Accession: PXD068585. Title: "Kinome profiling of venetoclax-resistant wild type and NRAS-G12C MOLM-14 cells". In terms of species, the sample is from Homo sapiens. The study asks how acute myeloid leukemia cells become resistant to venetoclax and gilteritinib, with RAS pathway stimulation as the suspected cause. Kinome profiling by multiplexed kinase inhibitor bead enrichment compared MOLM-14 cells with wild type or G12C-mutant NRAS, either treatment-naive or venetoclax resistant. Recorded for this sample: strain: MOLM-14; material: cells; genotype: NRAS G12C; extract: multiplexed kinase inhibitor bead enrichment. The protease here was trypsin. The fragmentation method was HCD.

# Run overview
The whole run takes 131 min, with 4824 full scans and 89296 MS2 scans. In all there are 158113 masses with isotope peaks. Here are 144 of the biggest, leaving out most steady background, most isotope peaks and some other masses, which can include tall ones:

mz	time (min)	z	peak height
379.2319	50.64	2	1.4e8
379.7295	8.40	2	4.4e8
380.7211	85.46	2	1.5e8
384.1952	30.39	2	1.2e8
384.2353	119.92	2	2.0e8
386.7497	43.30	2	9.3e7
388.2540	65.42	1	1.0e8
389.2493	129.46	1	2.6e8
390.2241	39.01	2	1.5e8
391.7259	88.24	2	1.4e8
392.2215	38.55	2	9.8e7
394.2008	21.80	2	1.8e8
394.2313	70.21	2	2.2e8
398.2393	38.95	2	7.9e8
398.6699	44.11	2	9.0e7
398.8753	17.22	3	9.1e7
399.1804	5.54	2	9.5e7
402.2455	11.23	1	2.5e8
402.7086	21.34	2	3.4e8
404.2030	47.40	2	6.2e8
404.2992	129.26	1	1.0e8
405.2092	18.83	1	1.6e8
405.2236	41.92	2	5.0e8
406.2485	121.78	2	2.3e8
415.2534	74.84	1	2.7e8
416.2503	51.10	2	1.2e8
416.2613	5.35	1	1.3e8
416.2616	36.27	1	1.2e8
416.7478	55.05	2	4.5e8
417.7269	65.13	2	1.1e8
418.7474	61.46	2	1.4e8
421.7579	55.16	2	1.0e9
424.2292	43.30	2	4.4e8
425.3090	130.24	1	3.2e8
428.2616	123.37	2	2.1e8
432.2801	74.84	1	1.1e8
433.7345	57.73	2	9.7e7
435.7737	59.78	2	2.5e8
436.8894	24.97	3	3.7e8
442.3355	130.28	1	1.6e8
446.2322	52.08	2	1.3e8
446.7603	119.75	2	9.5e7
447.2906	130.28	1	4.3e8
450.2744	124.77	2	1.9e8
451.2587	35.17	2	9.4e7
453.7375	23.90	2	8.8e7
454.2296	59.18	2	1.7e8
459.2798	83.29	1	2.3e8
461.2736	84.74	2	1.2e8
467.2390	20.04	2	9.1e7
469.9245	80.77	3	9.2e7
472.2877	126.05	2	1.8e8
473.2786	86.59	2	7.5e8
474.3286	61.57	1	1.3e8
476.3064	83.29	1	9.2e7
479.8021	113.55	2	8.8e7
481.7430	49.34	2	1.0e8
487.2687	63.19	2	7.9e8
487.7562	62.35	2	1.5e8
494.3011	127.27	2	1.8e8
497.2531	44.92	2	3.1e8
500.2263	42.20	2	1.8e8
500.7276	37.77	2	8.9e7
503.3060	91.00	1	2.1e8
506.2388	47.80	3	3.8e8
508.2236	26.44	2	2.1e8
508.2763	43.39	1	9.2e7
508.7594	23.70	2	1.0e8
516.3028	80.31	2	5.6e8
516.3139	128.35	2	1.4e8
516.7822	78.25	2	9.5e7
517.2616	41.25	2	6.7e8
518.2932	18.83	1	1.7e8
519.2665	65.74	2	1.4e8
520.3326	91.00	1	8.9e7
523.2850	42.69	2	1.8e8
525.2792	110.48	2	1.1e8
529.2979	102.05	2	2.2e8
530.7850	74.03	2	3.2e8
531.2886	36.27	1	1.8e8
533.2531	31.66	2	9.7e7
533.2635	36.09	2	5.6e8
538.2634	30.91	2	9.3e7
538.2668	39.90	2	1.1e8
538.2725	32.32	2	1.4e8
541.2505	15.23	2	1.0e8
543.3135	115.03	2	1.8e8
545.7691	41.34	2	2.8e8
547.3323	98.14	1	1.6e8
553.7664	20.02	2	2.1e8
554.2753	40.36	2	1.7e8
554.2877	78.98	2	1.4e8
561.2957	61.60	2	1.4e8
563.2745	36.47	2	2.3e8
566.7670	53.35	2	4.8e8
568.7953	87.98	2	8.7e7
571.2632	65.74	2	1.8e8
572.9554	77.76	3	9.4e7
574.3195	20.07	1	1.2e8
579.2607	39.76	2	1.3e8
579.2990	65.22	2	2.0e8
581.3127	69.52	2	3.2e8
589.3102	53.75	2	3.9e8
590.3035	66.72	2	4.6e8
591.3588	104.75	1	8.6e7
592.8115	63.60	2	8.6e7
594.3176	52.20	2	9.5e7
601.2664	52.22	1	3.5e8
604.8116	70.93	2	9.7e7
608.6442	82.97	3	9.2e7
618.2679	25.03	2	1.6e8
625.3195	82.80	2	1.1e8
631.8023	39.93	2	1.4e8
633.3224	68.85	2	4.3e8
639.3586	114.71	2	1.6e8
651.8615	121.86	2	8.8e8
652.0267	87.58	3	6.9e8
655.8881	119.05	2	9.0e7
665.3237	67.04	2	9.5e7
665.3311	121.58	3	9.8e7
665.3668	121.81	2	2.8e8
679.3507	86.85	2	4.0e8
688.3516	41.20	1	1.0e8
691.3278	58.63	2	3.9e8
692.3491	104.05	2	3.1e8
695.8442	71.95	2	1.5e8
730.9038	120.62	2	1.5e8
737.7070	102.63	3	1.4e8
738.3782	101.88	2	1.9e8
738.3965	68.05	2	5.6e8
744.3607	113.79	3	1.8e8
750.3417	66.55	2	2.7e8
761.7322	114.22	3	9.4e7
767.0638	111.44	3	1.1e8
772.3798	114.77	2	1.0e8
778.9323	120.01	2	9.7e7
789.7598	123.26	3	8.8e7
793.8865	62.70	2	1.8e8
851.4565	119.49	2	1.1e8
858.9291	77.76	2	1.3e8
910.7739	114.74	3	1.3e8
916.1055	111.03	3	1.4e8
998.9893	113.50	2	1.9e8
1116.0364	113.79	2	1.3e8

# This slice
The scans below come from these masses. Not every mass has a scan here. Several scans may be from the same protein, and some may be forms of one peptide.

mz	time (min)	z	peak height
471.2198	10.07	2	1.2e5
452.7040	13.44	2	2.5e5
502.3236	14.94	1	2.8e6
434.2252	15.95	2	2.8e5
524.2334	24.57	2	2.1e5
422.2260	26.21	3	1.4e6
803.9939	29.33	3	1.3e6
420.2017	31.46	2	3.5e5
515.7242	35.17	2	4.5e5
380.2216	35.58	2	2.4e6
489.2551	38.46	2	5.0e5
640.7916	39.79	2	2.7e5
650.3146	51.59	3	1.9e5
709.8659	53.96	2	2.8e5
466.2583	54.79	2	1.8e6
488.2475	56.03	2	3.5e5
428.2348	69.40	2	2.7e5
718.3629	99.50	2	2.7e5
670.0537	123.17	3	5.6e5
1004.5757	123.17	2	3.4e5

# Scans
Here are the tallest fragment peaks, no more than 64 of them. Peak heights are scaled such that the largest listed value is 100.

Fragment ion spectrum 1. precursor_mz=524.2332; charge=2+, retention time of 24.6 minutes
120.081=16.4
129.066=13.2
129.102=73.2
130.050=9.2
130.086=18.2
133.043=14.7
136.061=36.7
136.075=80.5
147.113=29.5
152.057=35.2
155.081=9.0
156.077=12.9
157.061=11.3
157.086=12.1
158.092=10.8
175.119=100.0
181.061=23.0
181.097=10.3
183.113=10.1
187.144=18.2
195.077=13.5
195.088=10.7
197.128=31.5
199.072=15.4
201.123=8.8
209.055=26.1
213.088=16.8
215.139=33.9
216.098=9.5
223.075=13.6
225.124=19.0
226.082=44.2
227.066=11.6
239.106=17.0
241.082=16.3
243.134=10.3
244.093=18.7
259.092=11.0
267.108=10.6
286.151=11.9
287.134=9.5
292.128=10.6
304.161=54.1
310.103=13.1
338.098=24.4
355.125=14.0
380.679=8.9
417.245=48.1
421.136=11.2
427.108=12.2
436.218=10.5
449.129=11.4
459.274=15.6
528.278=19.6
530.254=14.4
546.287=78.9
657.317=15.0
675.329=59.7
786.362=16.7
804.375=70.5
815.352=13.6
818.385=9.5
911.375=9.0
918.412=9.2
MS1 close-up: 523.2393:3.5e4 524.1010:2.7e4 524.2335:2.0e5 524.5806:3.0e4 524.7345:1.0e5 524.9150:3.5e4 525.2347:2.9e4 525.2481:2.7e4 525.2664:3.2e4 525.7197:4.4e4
Rank 1: ENEEELER (99%)
Protein: Phosphatidylinositol 4-kinase alpha (PI4KA, P42356)
Peak identities:
| m/z | ion |
|---|---|
| 175.12 | y1 |
| 304.16 | y2 |
| 417.25 | y3 |
| 546.29 | y4 |
| 675.33 | y5 |
| 804.38 | y6 |
| 918.41 | y7 |
| 244.09 | b2 |
| 158.09 | y1-17 |
| 286.15 | y2-18 |
| 287.13 | y2-17 |
| 528.28 | y4-18 |
| 657.32 | y5-18 |
| 786.36 | y6-18 |
| 226.08 | b2-18 |
| 227.07 | b2-17 |
| 355.13 | b3-18 |
| 216.10 | a2 |
| 215.14 | int EL-28 |
| 225.12 | int EL-18 |
| 241.08 | int EE-18 |
| 243.13 | int EL |
| 259.09 | int EE |

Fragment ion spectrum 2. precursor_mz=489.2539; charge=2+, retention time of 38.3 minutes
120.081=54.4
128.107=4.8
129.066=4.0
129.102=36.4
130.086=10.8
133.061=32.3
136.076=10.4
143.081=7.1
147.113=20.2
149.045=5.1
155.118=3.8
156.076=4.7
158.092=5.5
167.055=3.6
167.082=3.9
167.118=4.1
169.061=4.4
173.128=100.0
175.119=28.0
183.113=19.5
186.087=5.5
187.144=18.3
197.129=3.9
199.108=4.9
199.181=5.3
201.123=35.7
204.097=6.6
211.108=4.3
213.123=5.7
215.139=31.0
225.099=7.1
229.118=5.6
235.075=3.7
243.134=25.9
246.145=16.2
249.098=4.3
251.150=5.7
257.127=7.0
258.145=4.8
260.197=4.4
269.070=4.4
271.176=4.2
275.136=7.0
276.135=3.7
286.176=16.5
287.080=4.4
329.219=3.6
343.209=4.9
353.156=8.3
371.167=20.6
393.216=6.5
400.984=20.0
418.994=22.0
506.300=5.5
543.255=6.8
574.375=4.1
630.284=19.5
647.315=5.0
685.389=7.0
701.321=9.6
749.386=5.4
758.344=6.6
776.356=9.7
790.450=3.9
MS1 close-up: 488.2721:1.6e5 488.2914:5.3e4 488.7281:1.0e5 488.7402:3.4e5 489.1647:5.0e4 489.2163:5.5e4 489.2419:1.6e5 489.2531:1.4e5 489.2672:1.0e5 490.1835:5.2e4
Rank 1: EVNEIM(+15.99)VK (90%)
Protein: Mitochondrial 10-formyltetrahydrofolate dehydrogenase (ALDH1L2, Q3SY69)
Peak identities:
| m/z | ion |
|---|---|
| 147.11 | y1 |
| 393.22 | y3 |
| 506.30 | y4 |
| 749.39 | y6 |
| 229.12 | b2 |
| 129.10 | y1-18 |
| 130.09 | y1-17 |
| 329.22 | y3-64 |
| 685.39 | y6-64 |
| 211.11 | b2-18 |
| 201.12 | a2 |

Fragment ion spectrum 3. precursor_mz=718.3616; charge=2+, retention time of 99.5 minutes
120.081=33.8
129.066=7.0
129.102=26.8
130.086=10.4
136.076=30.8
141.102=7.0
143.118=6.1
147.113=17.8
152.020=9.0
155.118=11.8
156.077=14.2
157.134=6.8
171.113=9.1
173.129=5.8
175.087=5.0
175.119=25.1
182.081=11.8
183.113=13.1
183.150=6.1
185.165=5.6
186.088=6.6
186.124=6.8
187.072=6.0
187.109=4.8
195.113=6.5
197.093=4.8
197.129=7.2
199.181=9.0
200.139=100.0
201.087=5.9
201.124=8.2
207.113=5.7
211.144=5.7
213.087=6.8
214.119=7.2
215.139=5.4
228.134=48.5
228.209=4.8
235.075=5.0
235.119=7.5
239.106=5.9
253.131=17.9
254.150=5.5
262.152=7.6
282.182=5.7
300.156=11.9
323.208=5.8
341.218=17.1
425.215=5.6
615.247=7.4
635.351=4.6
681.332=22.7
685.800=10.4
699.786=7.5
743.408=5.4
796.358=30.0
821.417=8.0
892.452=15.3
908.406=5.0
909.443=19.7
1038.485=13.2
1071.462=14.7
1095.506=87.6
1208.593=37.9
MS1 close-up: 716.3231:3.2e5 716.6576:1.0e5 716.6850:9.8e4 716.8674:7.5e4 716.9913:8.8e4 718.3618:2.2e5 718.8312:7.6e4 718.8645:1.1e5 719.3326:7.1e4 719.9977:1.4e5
Rank 1: NLLGEIDQQYSR (99%)
Protein: Signal transducer and activator of transcription 3 (STAT3, P40763)
Peak identities:
| m/z | ion |
|---|---|
| 175.12 | y1 |
| 262.15 | y2 |
| 425.22 | y3 |
| 681.33 | y5 |
| 796.36 | y6 |
| 909.44 | y7 |
| 1038.49 | y8 |
| 1095.51 | y9 |
| 1208.59 | y10 |
| 228.13 | b2 |
| 341.22 | b3 |
| 323.21 | b3-18 |
| 200.14 | a2 |
| 143.12 | int LG-28 |
| 171.11 | int LG |
| 187.07 | int GE |
| 300.16 | int LGE |
| 136.08 | imm. Y |

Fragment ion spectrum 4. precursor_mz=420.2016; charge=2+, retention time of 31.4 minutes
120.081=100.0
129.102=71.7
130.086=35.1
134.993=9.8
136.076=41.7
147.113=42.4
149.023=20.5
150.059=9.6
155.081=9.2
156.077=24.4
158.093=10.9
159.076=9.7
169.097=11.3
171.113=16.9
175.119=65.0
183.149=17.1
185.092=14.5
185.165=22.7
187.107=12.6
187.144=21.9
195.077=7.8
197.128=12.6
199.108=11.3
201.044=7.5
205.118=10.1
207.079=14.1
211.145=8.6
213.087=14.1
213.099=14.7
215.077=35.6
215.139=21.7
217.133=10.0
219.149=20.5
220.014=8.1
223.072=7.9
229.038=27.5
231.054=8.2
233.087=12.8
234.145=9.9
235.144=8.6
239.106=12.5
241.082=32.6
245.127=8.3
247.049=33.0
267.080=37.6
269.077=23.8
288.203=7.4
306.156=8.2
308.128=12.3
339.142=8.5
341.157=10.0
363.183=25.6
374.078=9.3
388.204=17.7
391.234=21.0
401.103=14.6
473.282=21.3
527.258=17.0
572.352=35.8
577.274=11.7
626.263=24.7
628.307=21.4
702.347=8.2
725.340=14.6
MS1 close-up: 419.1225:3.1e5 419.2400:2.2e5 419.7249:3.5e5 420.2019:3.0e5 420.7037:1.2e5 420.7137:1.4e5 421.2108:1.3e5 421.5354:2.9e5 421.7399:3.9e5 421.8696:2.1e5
Rank 1: M(+15.99)EATPFK (80%) or anything else (20%)
Protein: Phosphatidylinositol 4-kinase alpha (PI4KA, P42356) (or a close relative), if the peptide is right
Peak identities:
| m/z | ion |
|---|---|
| 147.11 | y1 |
| 391.23 | y3 |
| 129.10 | y1-18 |
| 130.09 | y1-17 |
| 213.09 | b2-64 |
| 388.20 | p-64^2+ |
| 120.08 | imm. F |

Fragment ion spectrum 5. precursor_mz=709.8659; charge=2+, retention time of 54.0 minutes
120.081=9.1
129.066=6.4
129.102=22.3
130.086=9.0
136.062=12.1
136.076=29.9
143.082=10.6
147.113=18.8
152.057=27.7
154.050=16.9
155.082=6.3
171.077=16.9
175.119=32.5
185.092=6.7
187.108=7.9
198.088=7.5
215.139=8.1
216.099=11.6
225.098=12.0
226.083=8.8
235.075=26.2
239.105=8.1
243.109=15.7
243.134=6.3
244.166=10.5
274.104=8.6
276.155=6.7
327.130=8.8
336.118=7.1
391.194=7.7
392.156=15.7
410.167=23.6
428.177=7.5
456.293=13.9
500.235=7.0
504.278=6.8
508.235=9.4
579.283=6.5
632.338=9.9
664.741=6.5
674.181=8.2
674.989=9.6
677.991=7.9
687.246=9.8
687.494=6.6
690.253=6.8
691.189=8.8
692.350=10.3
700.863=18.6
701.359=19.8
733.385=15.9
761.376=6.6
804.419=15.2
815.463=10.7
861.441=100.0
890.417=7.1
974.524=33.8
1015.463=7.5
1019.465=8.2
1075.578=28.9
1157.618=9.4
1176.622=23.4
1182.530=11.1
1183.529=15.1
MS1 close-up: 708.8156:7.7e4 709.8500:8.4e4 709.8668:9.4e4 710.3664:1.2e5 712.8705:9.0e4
Rank 1: QNTTLGATQLSER (99%)
Protein: Phosphatidylinositol 4-kinase alpha (PI4KA, P42356)
Peak identities:
| m/z | ion |
|---|---|
| 175.12 | y1 |
| 391.19 | y3 |
| 504.28 | y4 |
| 632.34 | y5 |
| 733.39 | y6 |
| 804.42 | y7 |
| 861.44 | y8 |
| 974.52 | y9 |
| 1075.58 | y10 |
| 1176.62 | y11 |
| 243.11 | b2 |
| 225.10 | b2-18 |
| 226.08 | b2-17 |
| 327.13 | b3-17 |
| 428.18 | b4-17 |
| 700.86 | p-18^2+ |
| 701.36 | p-17^2+ |
| 129.07 | int GA |
| 198.09 | int NT-18 |
| 215.14 | int TL |
| 216.10 | int NT |

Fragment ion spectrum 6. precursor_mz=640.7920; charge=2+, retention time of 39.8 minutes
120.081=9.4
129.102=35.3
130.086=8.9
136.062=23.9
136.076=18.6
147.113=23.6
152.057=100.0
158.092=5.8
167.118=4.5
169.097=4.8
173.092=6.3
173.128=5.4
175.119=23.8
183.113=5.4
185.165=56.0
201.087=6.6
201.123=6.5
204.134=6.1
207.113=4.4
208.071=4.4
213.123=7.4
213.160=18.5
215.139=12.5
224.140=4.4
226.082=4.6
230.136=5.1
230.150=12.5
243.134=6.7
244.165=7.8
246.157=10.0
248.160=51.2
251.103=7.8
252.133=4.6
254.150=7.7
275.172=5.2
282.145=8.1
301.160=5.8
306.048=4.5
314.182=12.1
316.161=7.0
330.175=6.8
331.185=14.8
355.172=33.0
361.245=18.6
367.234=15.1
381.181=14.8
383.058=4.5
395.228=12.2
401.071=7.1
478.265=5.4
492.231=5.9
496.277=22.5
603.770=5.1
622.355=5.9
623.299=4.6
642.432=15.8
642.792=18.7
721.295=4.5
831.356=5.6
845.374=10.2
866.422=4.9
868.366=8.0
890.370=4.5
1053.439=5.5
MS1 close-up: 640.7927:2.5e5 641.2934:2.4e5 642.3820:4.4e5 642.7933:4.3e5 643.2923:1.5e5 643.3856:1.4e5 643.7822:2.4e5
Rank 1: INGQFTDADDGK (80%) or anything else (20%)
Protein: Mitochondrial 10-formyltetrahydrofolate dehydrogenase (ALDH1L2, Q3SY69), if the peptide is right
Peak identities:
| m/z | ion |
|---|---|
| 147.11 | y1 |
| 204.13 | y2 |
| 721.30 | y7 |
| 868.37 | y8 |
| 1053.44 | y10 |
| 129.10 | y1-18 |
| 130.09 | y1-17 |
| 120.08 | imm. F |

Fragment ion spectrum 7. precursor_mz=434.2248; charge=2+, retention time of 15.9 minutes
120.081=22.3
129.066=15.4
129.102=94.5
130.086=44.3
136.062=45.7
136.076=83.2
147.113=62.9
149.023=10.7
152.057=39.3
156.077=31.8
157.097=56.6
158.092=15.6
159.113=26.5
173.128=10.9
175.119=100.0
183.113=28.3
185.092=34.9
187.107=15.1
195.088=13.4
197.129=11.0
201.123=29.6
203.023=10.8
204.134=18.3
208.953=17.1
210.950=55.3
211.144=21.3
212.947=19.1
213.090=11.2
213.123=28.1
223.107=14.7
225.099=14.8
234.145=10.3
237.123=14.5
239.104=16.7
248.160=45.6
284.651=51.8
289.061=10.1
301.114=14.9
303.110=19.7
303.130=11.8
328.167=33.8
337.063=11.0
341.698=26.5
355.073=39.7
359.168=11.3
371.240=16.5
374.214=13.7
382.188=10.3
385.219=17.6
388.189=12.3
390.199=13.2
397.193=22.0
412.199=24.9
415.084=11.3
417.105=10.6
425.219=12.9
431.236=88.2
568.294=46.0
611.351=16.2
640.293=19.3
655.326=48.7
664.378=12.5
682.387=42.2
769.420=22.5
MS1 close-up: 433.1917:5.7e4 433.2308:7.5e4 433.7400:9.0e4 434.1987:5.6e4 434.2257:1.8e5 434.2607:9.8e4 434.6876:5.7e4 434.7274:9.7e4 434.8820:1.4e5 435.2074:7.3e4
Rank 1: (+42.01)-GLSHGAQR (85%) or anything else (15%)
Protein: Polyamine deacetylase HDAC10 (HDAC10, Q969S8)
Peak identities:
| m/z | ion |
|---|---|
| 175.12 | y1 |
| 374.21 | y3 |
| 431.24 | y4 |
| 568.29 | y5 |
| 284.65 | y5^2+ |
| 655.33 | y6 |
| 328.17 | y6^2+ |
| 213.12 | b2 |
| 158.09 | y1-17 |
| 425.22 | p-18^2+ |

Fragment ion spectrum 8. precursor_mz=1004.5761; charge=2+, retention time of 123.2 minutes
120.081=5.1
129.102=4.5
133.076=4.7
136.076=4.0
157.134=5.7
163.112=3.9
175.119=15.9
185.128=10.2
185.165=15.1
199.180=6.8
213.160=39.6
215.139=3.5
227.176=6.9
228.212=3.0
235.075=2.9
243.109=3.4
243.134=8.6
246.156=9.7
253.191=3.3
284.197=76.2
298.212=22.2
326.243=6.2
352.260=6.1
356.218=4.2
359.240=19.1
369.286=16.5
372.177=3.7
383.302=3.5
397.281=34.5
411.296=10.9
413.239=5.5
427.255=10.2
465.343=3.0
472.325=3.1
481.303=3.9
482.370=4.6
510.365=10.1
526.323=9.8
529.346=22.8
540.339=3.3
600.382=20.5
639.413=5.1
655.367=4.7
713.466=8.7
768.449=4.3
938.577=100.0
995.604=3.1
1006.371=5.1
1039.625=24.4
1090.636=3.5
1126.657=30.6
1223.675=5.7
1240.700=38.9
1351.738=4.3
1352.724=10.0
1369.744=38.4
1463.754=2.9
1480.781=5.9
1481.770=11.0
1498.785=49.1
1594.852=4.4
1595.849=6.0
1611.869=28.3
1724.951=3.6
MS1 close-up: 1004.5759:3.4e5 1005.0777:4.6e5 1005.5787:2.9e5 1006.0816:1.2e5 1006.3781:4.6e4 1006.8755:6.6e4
Rank 1: VLALLEENSTPQLAGILAR (99%)
Protein: Polyamine deacetylase HDAC10 (HDAC10, Q969S8)
Peak identities:
| m/z | ion |
|---|---|
| 175.12 | y1 |
| 246.16 | y2 |
| 359.24 | y3 |
| 472.33 | y4 |
| 529.35 | y5 |
| 600.38 | y6 |
| 713.47 | y7 |
| 938.58 | y9 |
| 1039.63 | y10 |
| 1126.66 | y11 |
| 1240.70 | y12 |
| 1369.74 | y13 |
| 1498.79 | y14 |
| 1611.87 | y15 |
| 1724.95 | y16 |
| 213.16 | b2 |
| 284.20 | b3 |
| 397.28 | b4 |
| 510.37 | b5 |
| 639.41 | b6 |
| 768.45 | b7 |
| 1223.68 | y12-17 |
| 1351.74 | y13-18 |
| 1352.72 | y13-17 |
| 1480.78 | y14-18 |
| 1481.77 | y14-17 |
| 1594.85 | y15-17 |
| 185.17 | a2 |
| 369.29 | a4 |
| 482.37 | a5 |
| 157.13 | int LA-28 |
| 185.13 | int LA |
| 199.18 | int LL-28 |
| 215.14 | int LE-28 |
| 227.18 | int LL |
| 243.13 | int LE |
| 298.21 | int LAL |
| 356.22 | int LLE |
| 372.18 | int LEE |
| 411.30 | int LALL |
| 427.26 | int ALLE |
| 1595.85 | y15-17 isotope |

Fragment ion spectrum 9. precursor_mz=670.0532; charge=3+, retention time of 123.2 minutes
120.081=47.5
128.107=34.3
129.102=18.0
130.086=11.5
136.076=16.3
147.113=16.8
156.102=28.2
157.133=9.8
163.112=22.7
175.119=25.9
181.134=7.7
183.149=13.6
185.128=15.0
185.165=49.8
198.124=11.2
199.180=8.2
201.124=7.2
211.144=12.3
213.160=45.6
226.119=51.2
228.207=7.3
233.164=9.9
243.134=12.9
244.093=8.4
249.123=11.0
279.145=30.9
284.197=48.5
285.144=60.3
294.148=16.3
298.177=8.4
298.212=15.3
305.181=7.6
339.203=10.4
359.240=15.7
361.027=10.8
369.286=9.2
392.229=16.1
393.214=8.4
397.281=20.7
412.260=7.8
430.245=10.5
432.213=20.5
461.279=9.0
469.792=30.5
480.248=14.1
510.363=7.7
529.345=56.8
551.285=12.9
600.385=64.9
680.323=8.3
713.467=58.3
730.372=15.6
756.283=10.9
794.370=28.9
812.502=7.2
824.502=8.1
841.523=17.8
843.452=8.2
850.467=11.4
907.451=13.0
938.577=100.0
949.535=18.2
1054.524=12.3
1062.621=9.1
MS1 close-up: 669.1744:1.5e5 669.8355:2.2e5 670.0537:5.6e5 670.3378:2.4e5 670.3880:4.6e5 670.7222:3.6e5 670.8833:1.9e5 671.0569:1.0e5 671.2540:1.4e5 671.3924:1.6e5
Same neutral mass as scan 8, at another charge and at about the same time. Recurring here: scan 8's b4, b5, y1, y3, y5, y6, y7 and y9.
Rank 1: VLALLEENSTPQLAGILAR (99%)
Protein: Polyamine deacetylase HDAC10 (HDAC10, Q969S8)
Peak identities:
| m/z | ion |
|---|---|
| 175.12 | y1 |
| 359.24 | y3 |
| 529.35 | y5 |
| 600.39 | y6 |
| 713.47 | y7 |
| 841.52 | y8 |
| 938.58 | y9 |
| 469.79 | y9^2+ |
| 213.16 | b2 |
| 284.20 | b3 |
| 397.28 | b4 |
| 510.36 | b5 |
| 824.50 | y8-17 |
| 461.28 | y9-17^2+ |
| 185.17 | a2 |
| 369.29 | a4 |
| 157.13 | int LA-28 |
| 185.13 | int LA |
| 198.12 | int PQ-28 |
| 226.12 | int PQ |
| 243.13 | int LE |
| 244.09 | int EN |
| 298.21 | int LAL |
| 339.20 | int PQL |

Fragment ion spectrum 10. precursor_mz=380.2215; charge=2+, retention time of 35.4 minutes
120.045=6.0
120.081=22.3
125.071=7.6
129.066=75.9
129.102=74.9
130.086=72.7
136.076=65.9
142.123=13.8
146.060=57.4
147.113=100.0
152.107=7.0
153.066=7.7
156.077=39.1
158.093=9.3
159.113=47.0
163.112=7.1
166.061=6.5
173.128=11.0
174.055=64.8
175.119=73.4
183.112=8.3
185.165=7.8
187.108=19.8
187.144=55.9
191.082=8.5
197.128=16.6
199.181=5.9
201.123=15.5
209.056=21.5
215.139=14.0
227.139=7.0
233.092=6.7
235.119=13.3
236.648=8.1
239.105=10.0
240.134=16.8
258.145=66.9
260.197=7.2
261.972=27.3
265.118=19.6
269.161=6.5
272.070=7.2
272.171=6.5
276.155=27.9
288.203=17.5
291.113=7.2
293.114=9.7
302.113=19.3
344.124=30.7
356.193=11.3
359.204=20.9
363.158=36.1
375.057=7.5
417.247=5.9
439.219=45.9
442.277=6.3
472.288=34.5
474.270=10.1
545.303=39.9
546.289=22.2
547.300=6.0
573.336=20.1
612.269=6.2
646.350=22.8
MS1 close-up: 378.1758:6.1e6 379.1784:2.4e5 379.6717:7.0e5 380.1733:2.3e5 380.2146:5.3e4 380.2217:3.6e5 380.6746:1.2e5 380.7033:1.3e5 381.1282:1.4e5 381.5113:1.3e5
Rank 1: LTAALDR (90%)
Protein: Polyamine deacetylase HDAC10 (HDAC10, Q969S8) (or a close relative)
Peak identities:
| m/z | ion |
|---|---|
| 175.12 | y1 |
| 474.27 | y4 |
| 545.30 | y5 |
| 646.35 | y6 |
| 215.14 | b2 |
| 158.09 | y1-17 |
| 197.13 | b2-18 |
| 187.14 | a2 |

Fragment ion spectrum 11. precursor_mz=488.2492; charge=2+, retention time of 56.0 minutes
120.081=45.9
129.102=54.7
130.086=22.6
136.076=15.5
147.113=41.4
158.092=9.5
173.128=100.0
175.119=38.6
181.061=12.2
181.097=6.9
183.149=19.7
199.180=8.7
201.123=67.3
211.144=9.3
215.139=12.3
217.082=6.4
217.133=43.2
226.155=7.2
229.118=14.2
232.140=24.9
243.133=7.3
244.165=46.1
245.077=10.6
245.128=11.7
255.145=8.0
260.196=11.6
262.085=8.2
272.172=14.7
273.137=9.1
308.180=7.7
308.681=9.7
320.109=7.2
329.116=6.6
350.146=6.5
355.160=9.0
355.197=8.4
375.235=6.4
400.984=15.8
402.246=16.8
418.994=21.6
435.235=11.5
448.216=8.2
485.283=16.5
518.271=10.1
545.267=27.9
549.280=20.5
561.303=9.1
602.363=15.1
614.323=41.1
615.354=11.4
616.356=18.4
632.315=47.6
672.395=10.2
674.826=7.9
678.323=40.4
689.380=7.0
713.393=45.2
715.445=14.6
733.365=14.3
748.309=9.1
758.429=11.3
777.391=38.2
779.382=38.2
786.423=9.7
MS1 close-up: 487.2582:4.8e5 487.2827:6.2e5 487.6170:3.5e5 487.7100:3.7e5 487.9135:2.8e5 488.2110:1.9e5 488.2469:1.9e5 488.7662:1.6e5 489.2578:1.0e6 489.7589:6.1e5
Rank 1: LEDMQALR (45%) or GDMDISLPK (5%) or anything else (50%)
Protein: Misshapen-like kinase 1 (MINK1, Q8N4C8), if the peptide is right
Peak identities for the first candidate:
| m/z | ion |
|---|---|
| 175.12 | y1 |
| 733.37 | y6 |
| 243.13 | b2 |
| 158.09 | y1-17 |
| 215.14 | a2 |

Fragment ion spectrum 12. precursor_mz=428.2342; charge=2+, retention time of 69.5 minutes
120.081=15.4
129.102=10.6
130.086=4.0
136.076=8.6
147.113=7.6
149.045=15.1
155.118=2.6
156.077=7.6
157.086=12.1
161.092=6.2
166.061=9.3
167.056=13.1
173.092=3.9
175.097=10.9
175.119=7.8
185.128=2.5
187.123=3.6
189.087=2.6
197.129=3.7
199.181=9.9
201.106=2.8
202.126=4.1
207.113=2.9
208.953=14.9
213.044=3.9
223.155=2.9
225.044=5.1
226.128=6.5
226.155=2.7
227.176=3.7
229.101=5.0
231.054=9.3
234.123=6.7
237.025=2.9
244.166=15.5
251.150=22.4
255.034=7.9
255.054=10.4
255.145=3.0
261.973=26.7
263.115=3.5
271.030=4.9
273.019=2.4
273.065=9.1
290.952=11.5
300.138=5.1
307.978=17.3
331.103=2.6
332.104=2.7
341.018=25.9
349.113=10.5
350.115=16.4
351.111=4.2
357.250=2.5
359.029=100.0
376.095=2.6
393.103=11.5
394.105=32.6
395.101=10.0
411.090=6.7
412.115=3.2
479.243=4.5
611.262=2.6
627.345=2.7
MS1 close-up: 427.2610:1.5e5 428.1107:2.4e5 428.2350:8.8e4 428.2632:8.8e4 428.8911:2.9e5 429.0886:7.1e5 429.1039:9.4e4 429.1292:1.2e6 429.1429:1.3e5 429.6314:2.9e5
Rank 1: TSFYLPK (90%)
Protein: Ras association domain-containing protein 1 (RASSF1, Q9NS23)
Peak identities:
| m/z | ion |
|---|---|
| 147.11 | y1 |
| 244.17 | y2 |
| 357.25 | y3 |
| 189.09 | b2 |
| 129.10 | y1-18 |
| 130.09 | y1-17 |
| 226.16 | y2-18 |
| 161.09 | a2 |
| 120.08 | imm. F |
| 136.08 | imm. Y |

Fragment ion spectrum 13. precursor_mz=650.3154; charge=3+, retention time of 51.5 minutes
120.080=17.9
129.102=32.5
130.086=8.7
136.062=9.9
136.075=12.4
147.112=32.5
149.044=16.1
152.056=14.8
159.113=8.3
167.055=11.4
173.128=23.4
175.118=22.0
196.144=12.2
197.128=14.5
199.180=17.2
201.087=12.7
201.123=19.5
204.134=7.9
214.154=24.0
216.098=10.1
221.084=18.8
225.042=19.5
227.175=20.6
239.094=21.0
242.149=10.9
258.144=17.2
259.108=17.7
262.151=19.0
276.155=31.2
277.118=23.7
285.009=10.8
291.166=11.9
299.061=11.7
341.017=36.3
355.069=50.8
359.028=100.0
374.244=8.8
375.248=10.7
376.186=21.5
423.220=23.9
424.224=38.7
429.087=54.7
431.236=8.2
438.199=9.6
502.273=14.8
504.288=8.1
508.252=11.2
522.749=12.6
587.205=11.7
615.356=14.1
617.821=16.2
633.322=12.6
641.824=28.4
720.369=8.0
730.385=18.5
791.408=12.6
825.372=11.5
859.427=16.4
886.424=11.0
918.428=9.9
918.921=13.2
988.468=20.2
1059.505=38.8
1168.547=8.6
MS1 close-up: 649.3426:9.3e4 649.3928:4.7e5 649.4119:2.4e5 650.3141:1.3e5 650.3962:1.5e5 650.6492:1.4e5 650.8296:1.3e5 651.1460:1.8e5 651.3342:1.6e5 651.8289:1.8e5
Rank 1: ISVTNEHSESTLNVM(+15.99)SGK (90%)
Protein: Phosphatidylinositol 4-kinase alpha (PI4KA, P42356)
Peak identities:
| m/z | ion |
|---|---|
| 147.11 | y1 |
| 204.13 | y2 |
| 291.17 | y3 |
| 438.20 | y4 |
| 1168.55 | y11 |
| 825.37 | y15^2+ |
| 918.43 | y17^2+ |
| 201.12 | b2 |
| 129.10 | y1-18 |
| 130.09 | y1-17 |
| 424.22 | y8-18^2+ |
| 886.42 | y17-64^2+ |
| 173.13 | a2 |

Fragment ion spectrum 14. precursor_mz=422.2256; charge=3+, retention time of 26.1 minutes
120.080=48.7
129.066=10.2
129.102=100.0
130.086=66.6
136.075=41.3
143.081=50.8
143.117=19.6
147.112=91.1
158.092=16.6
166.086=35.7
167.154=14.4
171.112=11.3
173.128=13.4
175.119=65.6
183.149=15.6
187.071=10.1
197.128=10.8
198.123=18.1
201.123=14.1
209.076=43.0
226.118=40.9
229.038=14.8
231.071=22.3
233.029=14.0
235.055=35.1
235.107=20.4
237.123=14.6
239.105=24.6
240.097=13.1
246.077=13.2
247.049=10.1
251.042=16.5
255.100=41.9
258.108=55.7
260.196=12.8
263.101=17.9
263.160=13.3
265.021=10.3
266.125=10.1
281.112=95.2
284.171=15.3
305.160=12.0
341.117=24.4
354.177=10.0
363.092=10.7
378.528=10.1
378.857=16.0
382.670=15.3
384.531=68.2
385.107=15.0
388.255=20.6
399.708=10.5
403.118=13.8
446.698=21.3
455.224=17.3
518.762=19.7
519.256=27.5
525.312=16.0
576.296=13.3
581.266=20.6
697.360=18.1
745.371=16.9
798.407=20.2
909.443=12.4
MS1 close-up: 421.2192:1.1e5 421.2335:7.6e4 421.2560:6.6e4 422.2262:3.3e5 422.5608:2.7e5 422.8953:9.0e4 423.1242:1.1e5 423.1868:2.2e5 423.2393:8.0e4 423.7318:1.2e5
Rank 1: LPQQTGDHAGIK (99%)
Protein: Stimulator of interferon genes protein (STING1, Q86WV6)
Peak identities:
| m/z | ion |
|---|---|
| 147.11 | y1 |
| 260.20 | y2 |
| 388.26 | y4 |
| 525.31 | y5 |
| 263.16 | y5^2+ |
| 697.36 | y7 |
| 798.41 | y8 |
| 399.71 | y8^2+ |
| 576.30 | y11^2+ |
| 384.53 | y11^3+ |
| 129.10 | y1-18 |
| 130.09 | y1-17 |
| 909.44 | y9-17 |
| 455.22 | y9-17^2+ |
| 518.76 | y10-18^2+ |
| 519.26 | y10-17^2+ |
| 183.15 | a2 |
| 266.13 | int HAG |
| 354.18 | int PQQ |

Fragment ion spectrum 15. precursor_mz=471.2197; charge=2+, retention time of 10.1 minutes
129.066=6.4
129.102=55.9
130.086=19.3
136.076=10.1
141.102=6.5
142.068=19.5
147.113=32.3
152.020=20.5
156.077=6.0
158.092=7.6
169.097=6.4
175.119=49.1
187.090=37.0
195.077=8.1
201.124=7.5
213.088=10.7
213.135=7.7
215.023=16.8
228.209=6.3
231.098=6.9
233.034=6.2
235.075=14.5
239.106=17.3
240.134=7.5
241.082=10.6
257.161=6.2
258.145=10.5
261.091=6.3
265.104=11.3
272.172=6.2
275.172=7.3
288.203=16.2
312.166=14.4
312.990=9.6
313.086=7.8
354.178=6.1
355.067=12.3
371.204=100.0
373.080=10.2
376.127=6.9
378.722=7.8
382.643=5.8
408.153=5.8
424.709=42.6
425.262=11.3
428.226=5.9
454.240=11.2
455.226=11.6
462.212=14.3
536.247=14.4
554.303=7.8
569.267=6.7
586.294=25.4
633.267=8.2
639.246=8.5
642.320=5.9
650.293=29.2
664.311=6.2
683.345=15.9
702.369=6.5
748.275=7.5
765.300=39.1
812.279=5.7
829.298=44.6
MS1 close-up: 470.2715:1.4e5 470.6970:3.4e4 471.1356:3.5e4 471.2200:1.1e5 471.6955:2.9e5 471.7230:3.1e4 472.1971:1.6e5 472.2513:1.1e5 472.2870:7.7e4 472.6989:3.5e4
Rank 1: EEEEHLR (90%)
Protein: Ras association domain-containing protein 1 (RASSF1, Q9NS23)
Peak identities:
| m/z | ion |
|---|---|
| 175.12 | y1 |
| 288.20 | y2 |
| 425.26 | y3 |
| 554.30 | y4 |
| 683.35 | y5 |
| 158.09 | y1-17 |
| 241.08 | b2-18 |
| 231.10 | a2 |
| 462.21 | p-18^2+ |

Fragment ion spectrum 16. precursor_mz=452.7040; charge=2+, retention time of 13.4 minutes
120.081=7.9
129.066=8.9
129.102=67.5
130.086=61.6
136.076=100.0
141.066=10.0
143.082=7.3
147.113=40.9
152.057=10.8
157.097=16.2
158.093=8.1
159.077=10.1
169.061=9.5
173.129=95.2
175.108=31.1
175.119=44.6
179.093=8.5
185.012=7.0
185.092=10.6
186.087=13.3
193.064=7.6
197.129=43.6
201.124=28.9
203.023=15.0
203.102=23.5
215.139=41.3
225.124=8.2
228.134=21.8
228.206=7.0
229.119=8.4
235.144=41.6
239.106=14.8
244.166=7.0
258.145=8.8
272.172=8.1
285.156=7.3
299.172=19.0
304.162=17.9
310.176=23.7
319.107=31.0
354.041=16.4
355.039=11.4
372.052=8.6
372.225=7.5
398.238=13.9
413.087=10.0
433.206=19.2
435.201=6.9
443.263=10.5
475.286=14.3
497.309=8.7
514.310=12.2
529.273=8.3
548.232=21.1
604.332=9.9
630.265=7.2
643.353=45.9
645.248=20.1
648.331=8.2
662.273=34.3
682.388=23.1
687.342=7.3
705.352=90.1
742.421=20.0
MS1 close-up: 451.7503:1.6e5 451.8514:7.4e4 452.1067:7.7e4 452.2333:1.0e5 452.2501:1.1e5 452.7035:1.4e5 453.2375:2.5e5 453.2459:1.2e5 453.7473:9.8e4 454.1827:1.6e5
Rank 1: ELNDEER (99%)
Protein: Ubiquitin conjugation factor E4 A (UBE4A, Q14139)
Peak identities:
| m/z | ion |
|---|---|
| 175.12 | y1 |
| 304.16 | y2 |
| 433.21 | y3 |
| 548.23 | y4 |
| 662.27 | y5 |
| 158.09 | y1-17 |
| 645.25 | y5-17 |
| 225.12 | b2-18 |
| 215.14 | a2 |

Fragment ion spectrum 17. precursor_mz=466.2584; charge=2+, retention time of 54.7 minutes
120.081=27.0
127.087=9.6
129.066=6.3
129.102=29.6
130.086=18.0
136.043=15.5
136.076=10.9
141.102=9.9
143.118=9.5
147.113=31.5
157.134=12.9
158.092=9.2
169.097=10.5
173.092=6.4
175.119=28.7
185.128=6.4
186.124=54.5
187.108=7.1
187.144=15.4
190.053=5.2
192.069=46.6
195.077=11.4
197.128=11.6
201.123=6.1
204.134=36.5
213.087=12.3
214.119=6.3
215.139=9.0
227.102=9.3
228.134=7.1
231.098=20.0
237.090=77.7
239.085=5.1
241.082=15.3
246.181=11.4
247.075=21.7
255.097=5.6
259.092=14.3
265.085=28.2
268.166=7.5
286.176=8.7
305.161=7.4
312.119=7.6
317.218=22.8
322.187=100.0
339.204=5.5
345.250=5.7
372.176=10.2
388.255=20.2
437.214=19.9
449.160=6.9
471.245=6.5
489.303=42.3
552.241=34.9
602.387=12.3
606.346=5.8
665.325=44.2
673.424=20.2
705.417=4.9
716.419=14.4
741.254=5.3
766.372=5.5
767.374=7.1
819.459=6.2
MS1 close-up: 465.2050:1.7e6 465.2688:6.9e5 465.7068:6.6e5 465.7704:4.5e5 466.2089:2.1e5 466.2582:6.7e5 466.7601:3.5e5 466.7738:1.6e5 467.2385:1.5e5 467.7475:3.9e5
Rank 1: EEALTALGK (99%)
Protein: Polyamine deacetylase HDAC10 (HDAC10, Q969S8)
Peak identities:
| m/z | ion |
|---|---|
| 147.11 | y1 |
| 204.13 | y2 |
| 317.22 | y3 |
| 388.26 | y4 |
| 489.30 | y5 |
| 602.39 | y6 |
| 673.42 | y7 |
| 259.09 | b2 |
| 129.10 | y1-18 |
| 130.09 | y1-17 |
| 186.12 | y2-18 |
| 187.11 | y2-17 |
| 241.08 | b2-18 |
| 312.12 | b3-18 |
| 231.10 | a2 |
| 268.17 | int ALT-18 |
| 286.18 | int ALT |

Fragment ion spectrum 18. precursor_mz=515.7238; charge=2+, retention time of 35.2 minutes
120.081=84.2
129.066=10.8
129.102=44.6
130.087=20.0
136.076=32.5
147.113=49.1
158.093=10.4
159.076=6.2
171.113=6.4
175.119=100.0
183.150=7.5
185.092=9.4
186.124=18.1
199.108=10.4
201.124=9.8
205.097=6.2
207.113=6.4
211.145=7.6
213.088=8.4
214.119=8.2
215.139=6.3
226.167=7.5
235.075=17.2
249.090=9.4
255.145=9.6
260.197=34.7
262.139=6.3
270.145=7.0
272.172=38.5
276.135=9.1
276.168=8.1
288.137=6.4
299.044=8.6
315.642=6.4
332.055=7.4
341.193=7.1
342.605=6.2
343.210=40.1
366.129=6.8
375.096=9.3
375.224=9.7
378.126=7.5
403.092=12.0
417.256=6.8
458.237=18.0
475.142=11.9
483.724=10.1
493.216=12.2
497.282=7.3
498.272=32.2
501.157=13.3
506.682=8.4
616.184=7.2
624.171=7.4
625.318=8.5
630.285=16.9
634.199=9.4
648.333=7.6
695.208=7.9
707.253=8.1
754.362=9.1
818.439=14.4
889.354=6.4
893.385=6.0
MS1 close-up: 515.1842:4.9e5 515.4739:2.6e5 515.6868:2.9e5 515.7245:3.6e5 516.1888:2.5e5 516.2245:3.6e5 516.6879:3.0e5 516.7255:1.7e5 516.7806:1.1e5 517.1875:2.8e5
Rank 1: M(+15.99)EESYDLK (99%)
Protein: Serpin B4 (SERPINB4, P48594)
Peak identities:
| m/z | ion |
|---|---|
| 147.11 | y1 |
| 260.20 | y2 |
| 375.22 | y3 |
| 625.32 | y5 |
| 754.36 | y6 |
| 129.10 | y1-18 |
| 130.09 | y1-17 |
| 213.09 | b2-64 |
| 707.25 | b6-64 |
| 249.09 | a2 |
| 483.72 | p-64^2+ |
| 136.08 | imm. Y |

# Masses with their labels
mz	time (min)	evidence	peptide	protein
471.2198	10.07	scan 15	EEEEHLR	RASSF1
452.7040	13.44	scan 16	ELNDEER	UBE4A
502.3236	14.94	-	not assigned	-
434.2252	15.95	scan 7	(+42.01)-GLSHGAQR	HDAC10
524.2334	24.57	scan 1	ENEEELER	PI4KA
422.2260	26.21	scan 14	LPQQTGDHAGIK	STING1
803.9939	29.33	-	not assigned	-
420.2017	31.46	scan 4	M(+15.99)EATPFK (uncertain)	PI4KA (or a close relative), if the peptide is right
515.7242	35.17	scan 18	M(+15.99)EESYDLK	SERPINB4
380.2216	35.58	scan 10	LTAALDR	HDAC10 (or a close relative)
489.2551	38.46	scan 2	EVNEIM(+15.99)VK	ALDH1L2
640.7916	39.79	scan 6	INGQFTDADDGK (uncertain)	ALDH1L2, if the peptide is right
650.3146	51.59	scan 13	ISVTNEHSESTLNVM(+15.99)SGK	PI4KA
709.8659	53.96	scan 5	QNTTLGATQLSER	PI4KA
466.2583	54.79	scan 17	EEALTALGK	HDAC10
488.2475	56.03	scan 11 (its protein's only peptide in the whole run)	LEDMQALR (only a guess)	MINK1, if the peptide is right (rests on one peptide)
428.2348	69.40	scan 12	TSFYLPK	RASSF1
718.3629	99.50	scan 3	NLLGEIDQQYSR	STAT3
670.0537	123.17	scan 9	VLALLEENSTPQLAGILAR	HDAC10
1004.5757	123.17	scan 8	VLALLEENSTPQLAGILAR	HDAC10

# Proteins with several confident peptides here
- Scans 1, 5 and 13: 3 peptides of Phosphatidylinositol 4-kinase alpha (PI4KA, P42356). These scans cover residues 538-555, 959-966 and 1116-1128 of its 2102 residues. Scan 4 may belong here too.
- Scans 7, 8, 9, 10 and 17: 4 peptides of Polyamine deacetylase HDAC10 (HDAC10, Q969S8). These scans cover residues 31-37, 454-462, 498-505 and 605-623 of its 669 residues. 1 of the peptides could also come from a close relative.
- Scans 12 and 15: 2 peptides of Ras association domain-containing protein 1 (RASSF1, Q9NS23). These scans cover residues 206-212 and 315-321 of its 344 residues.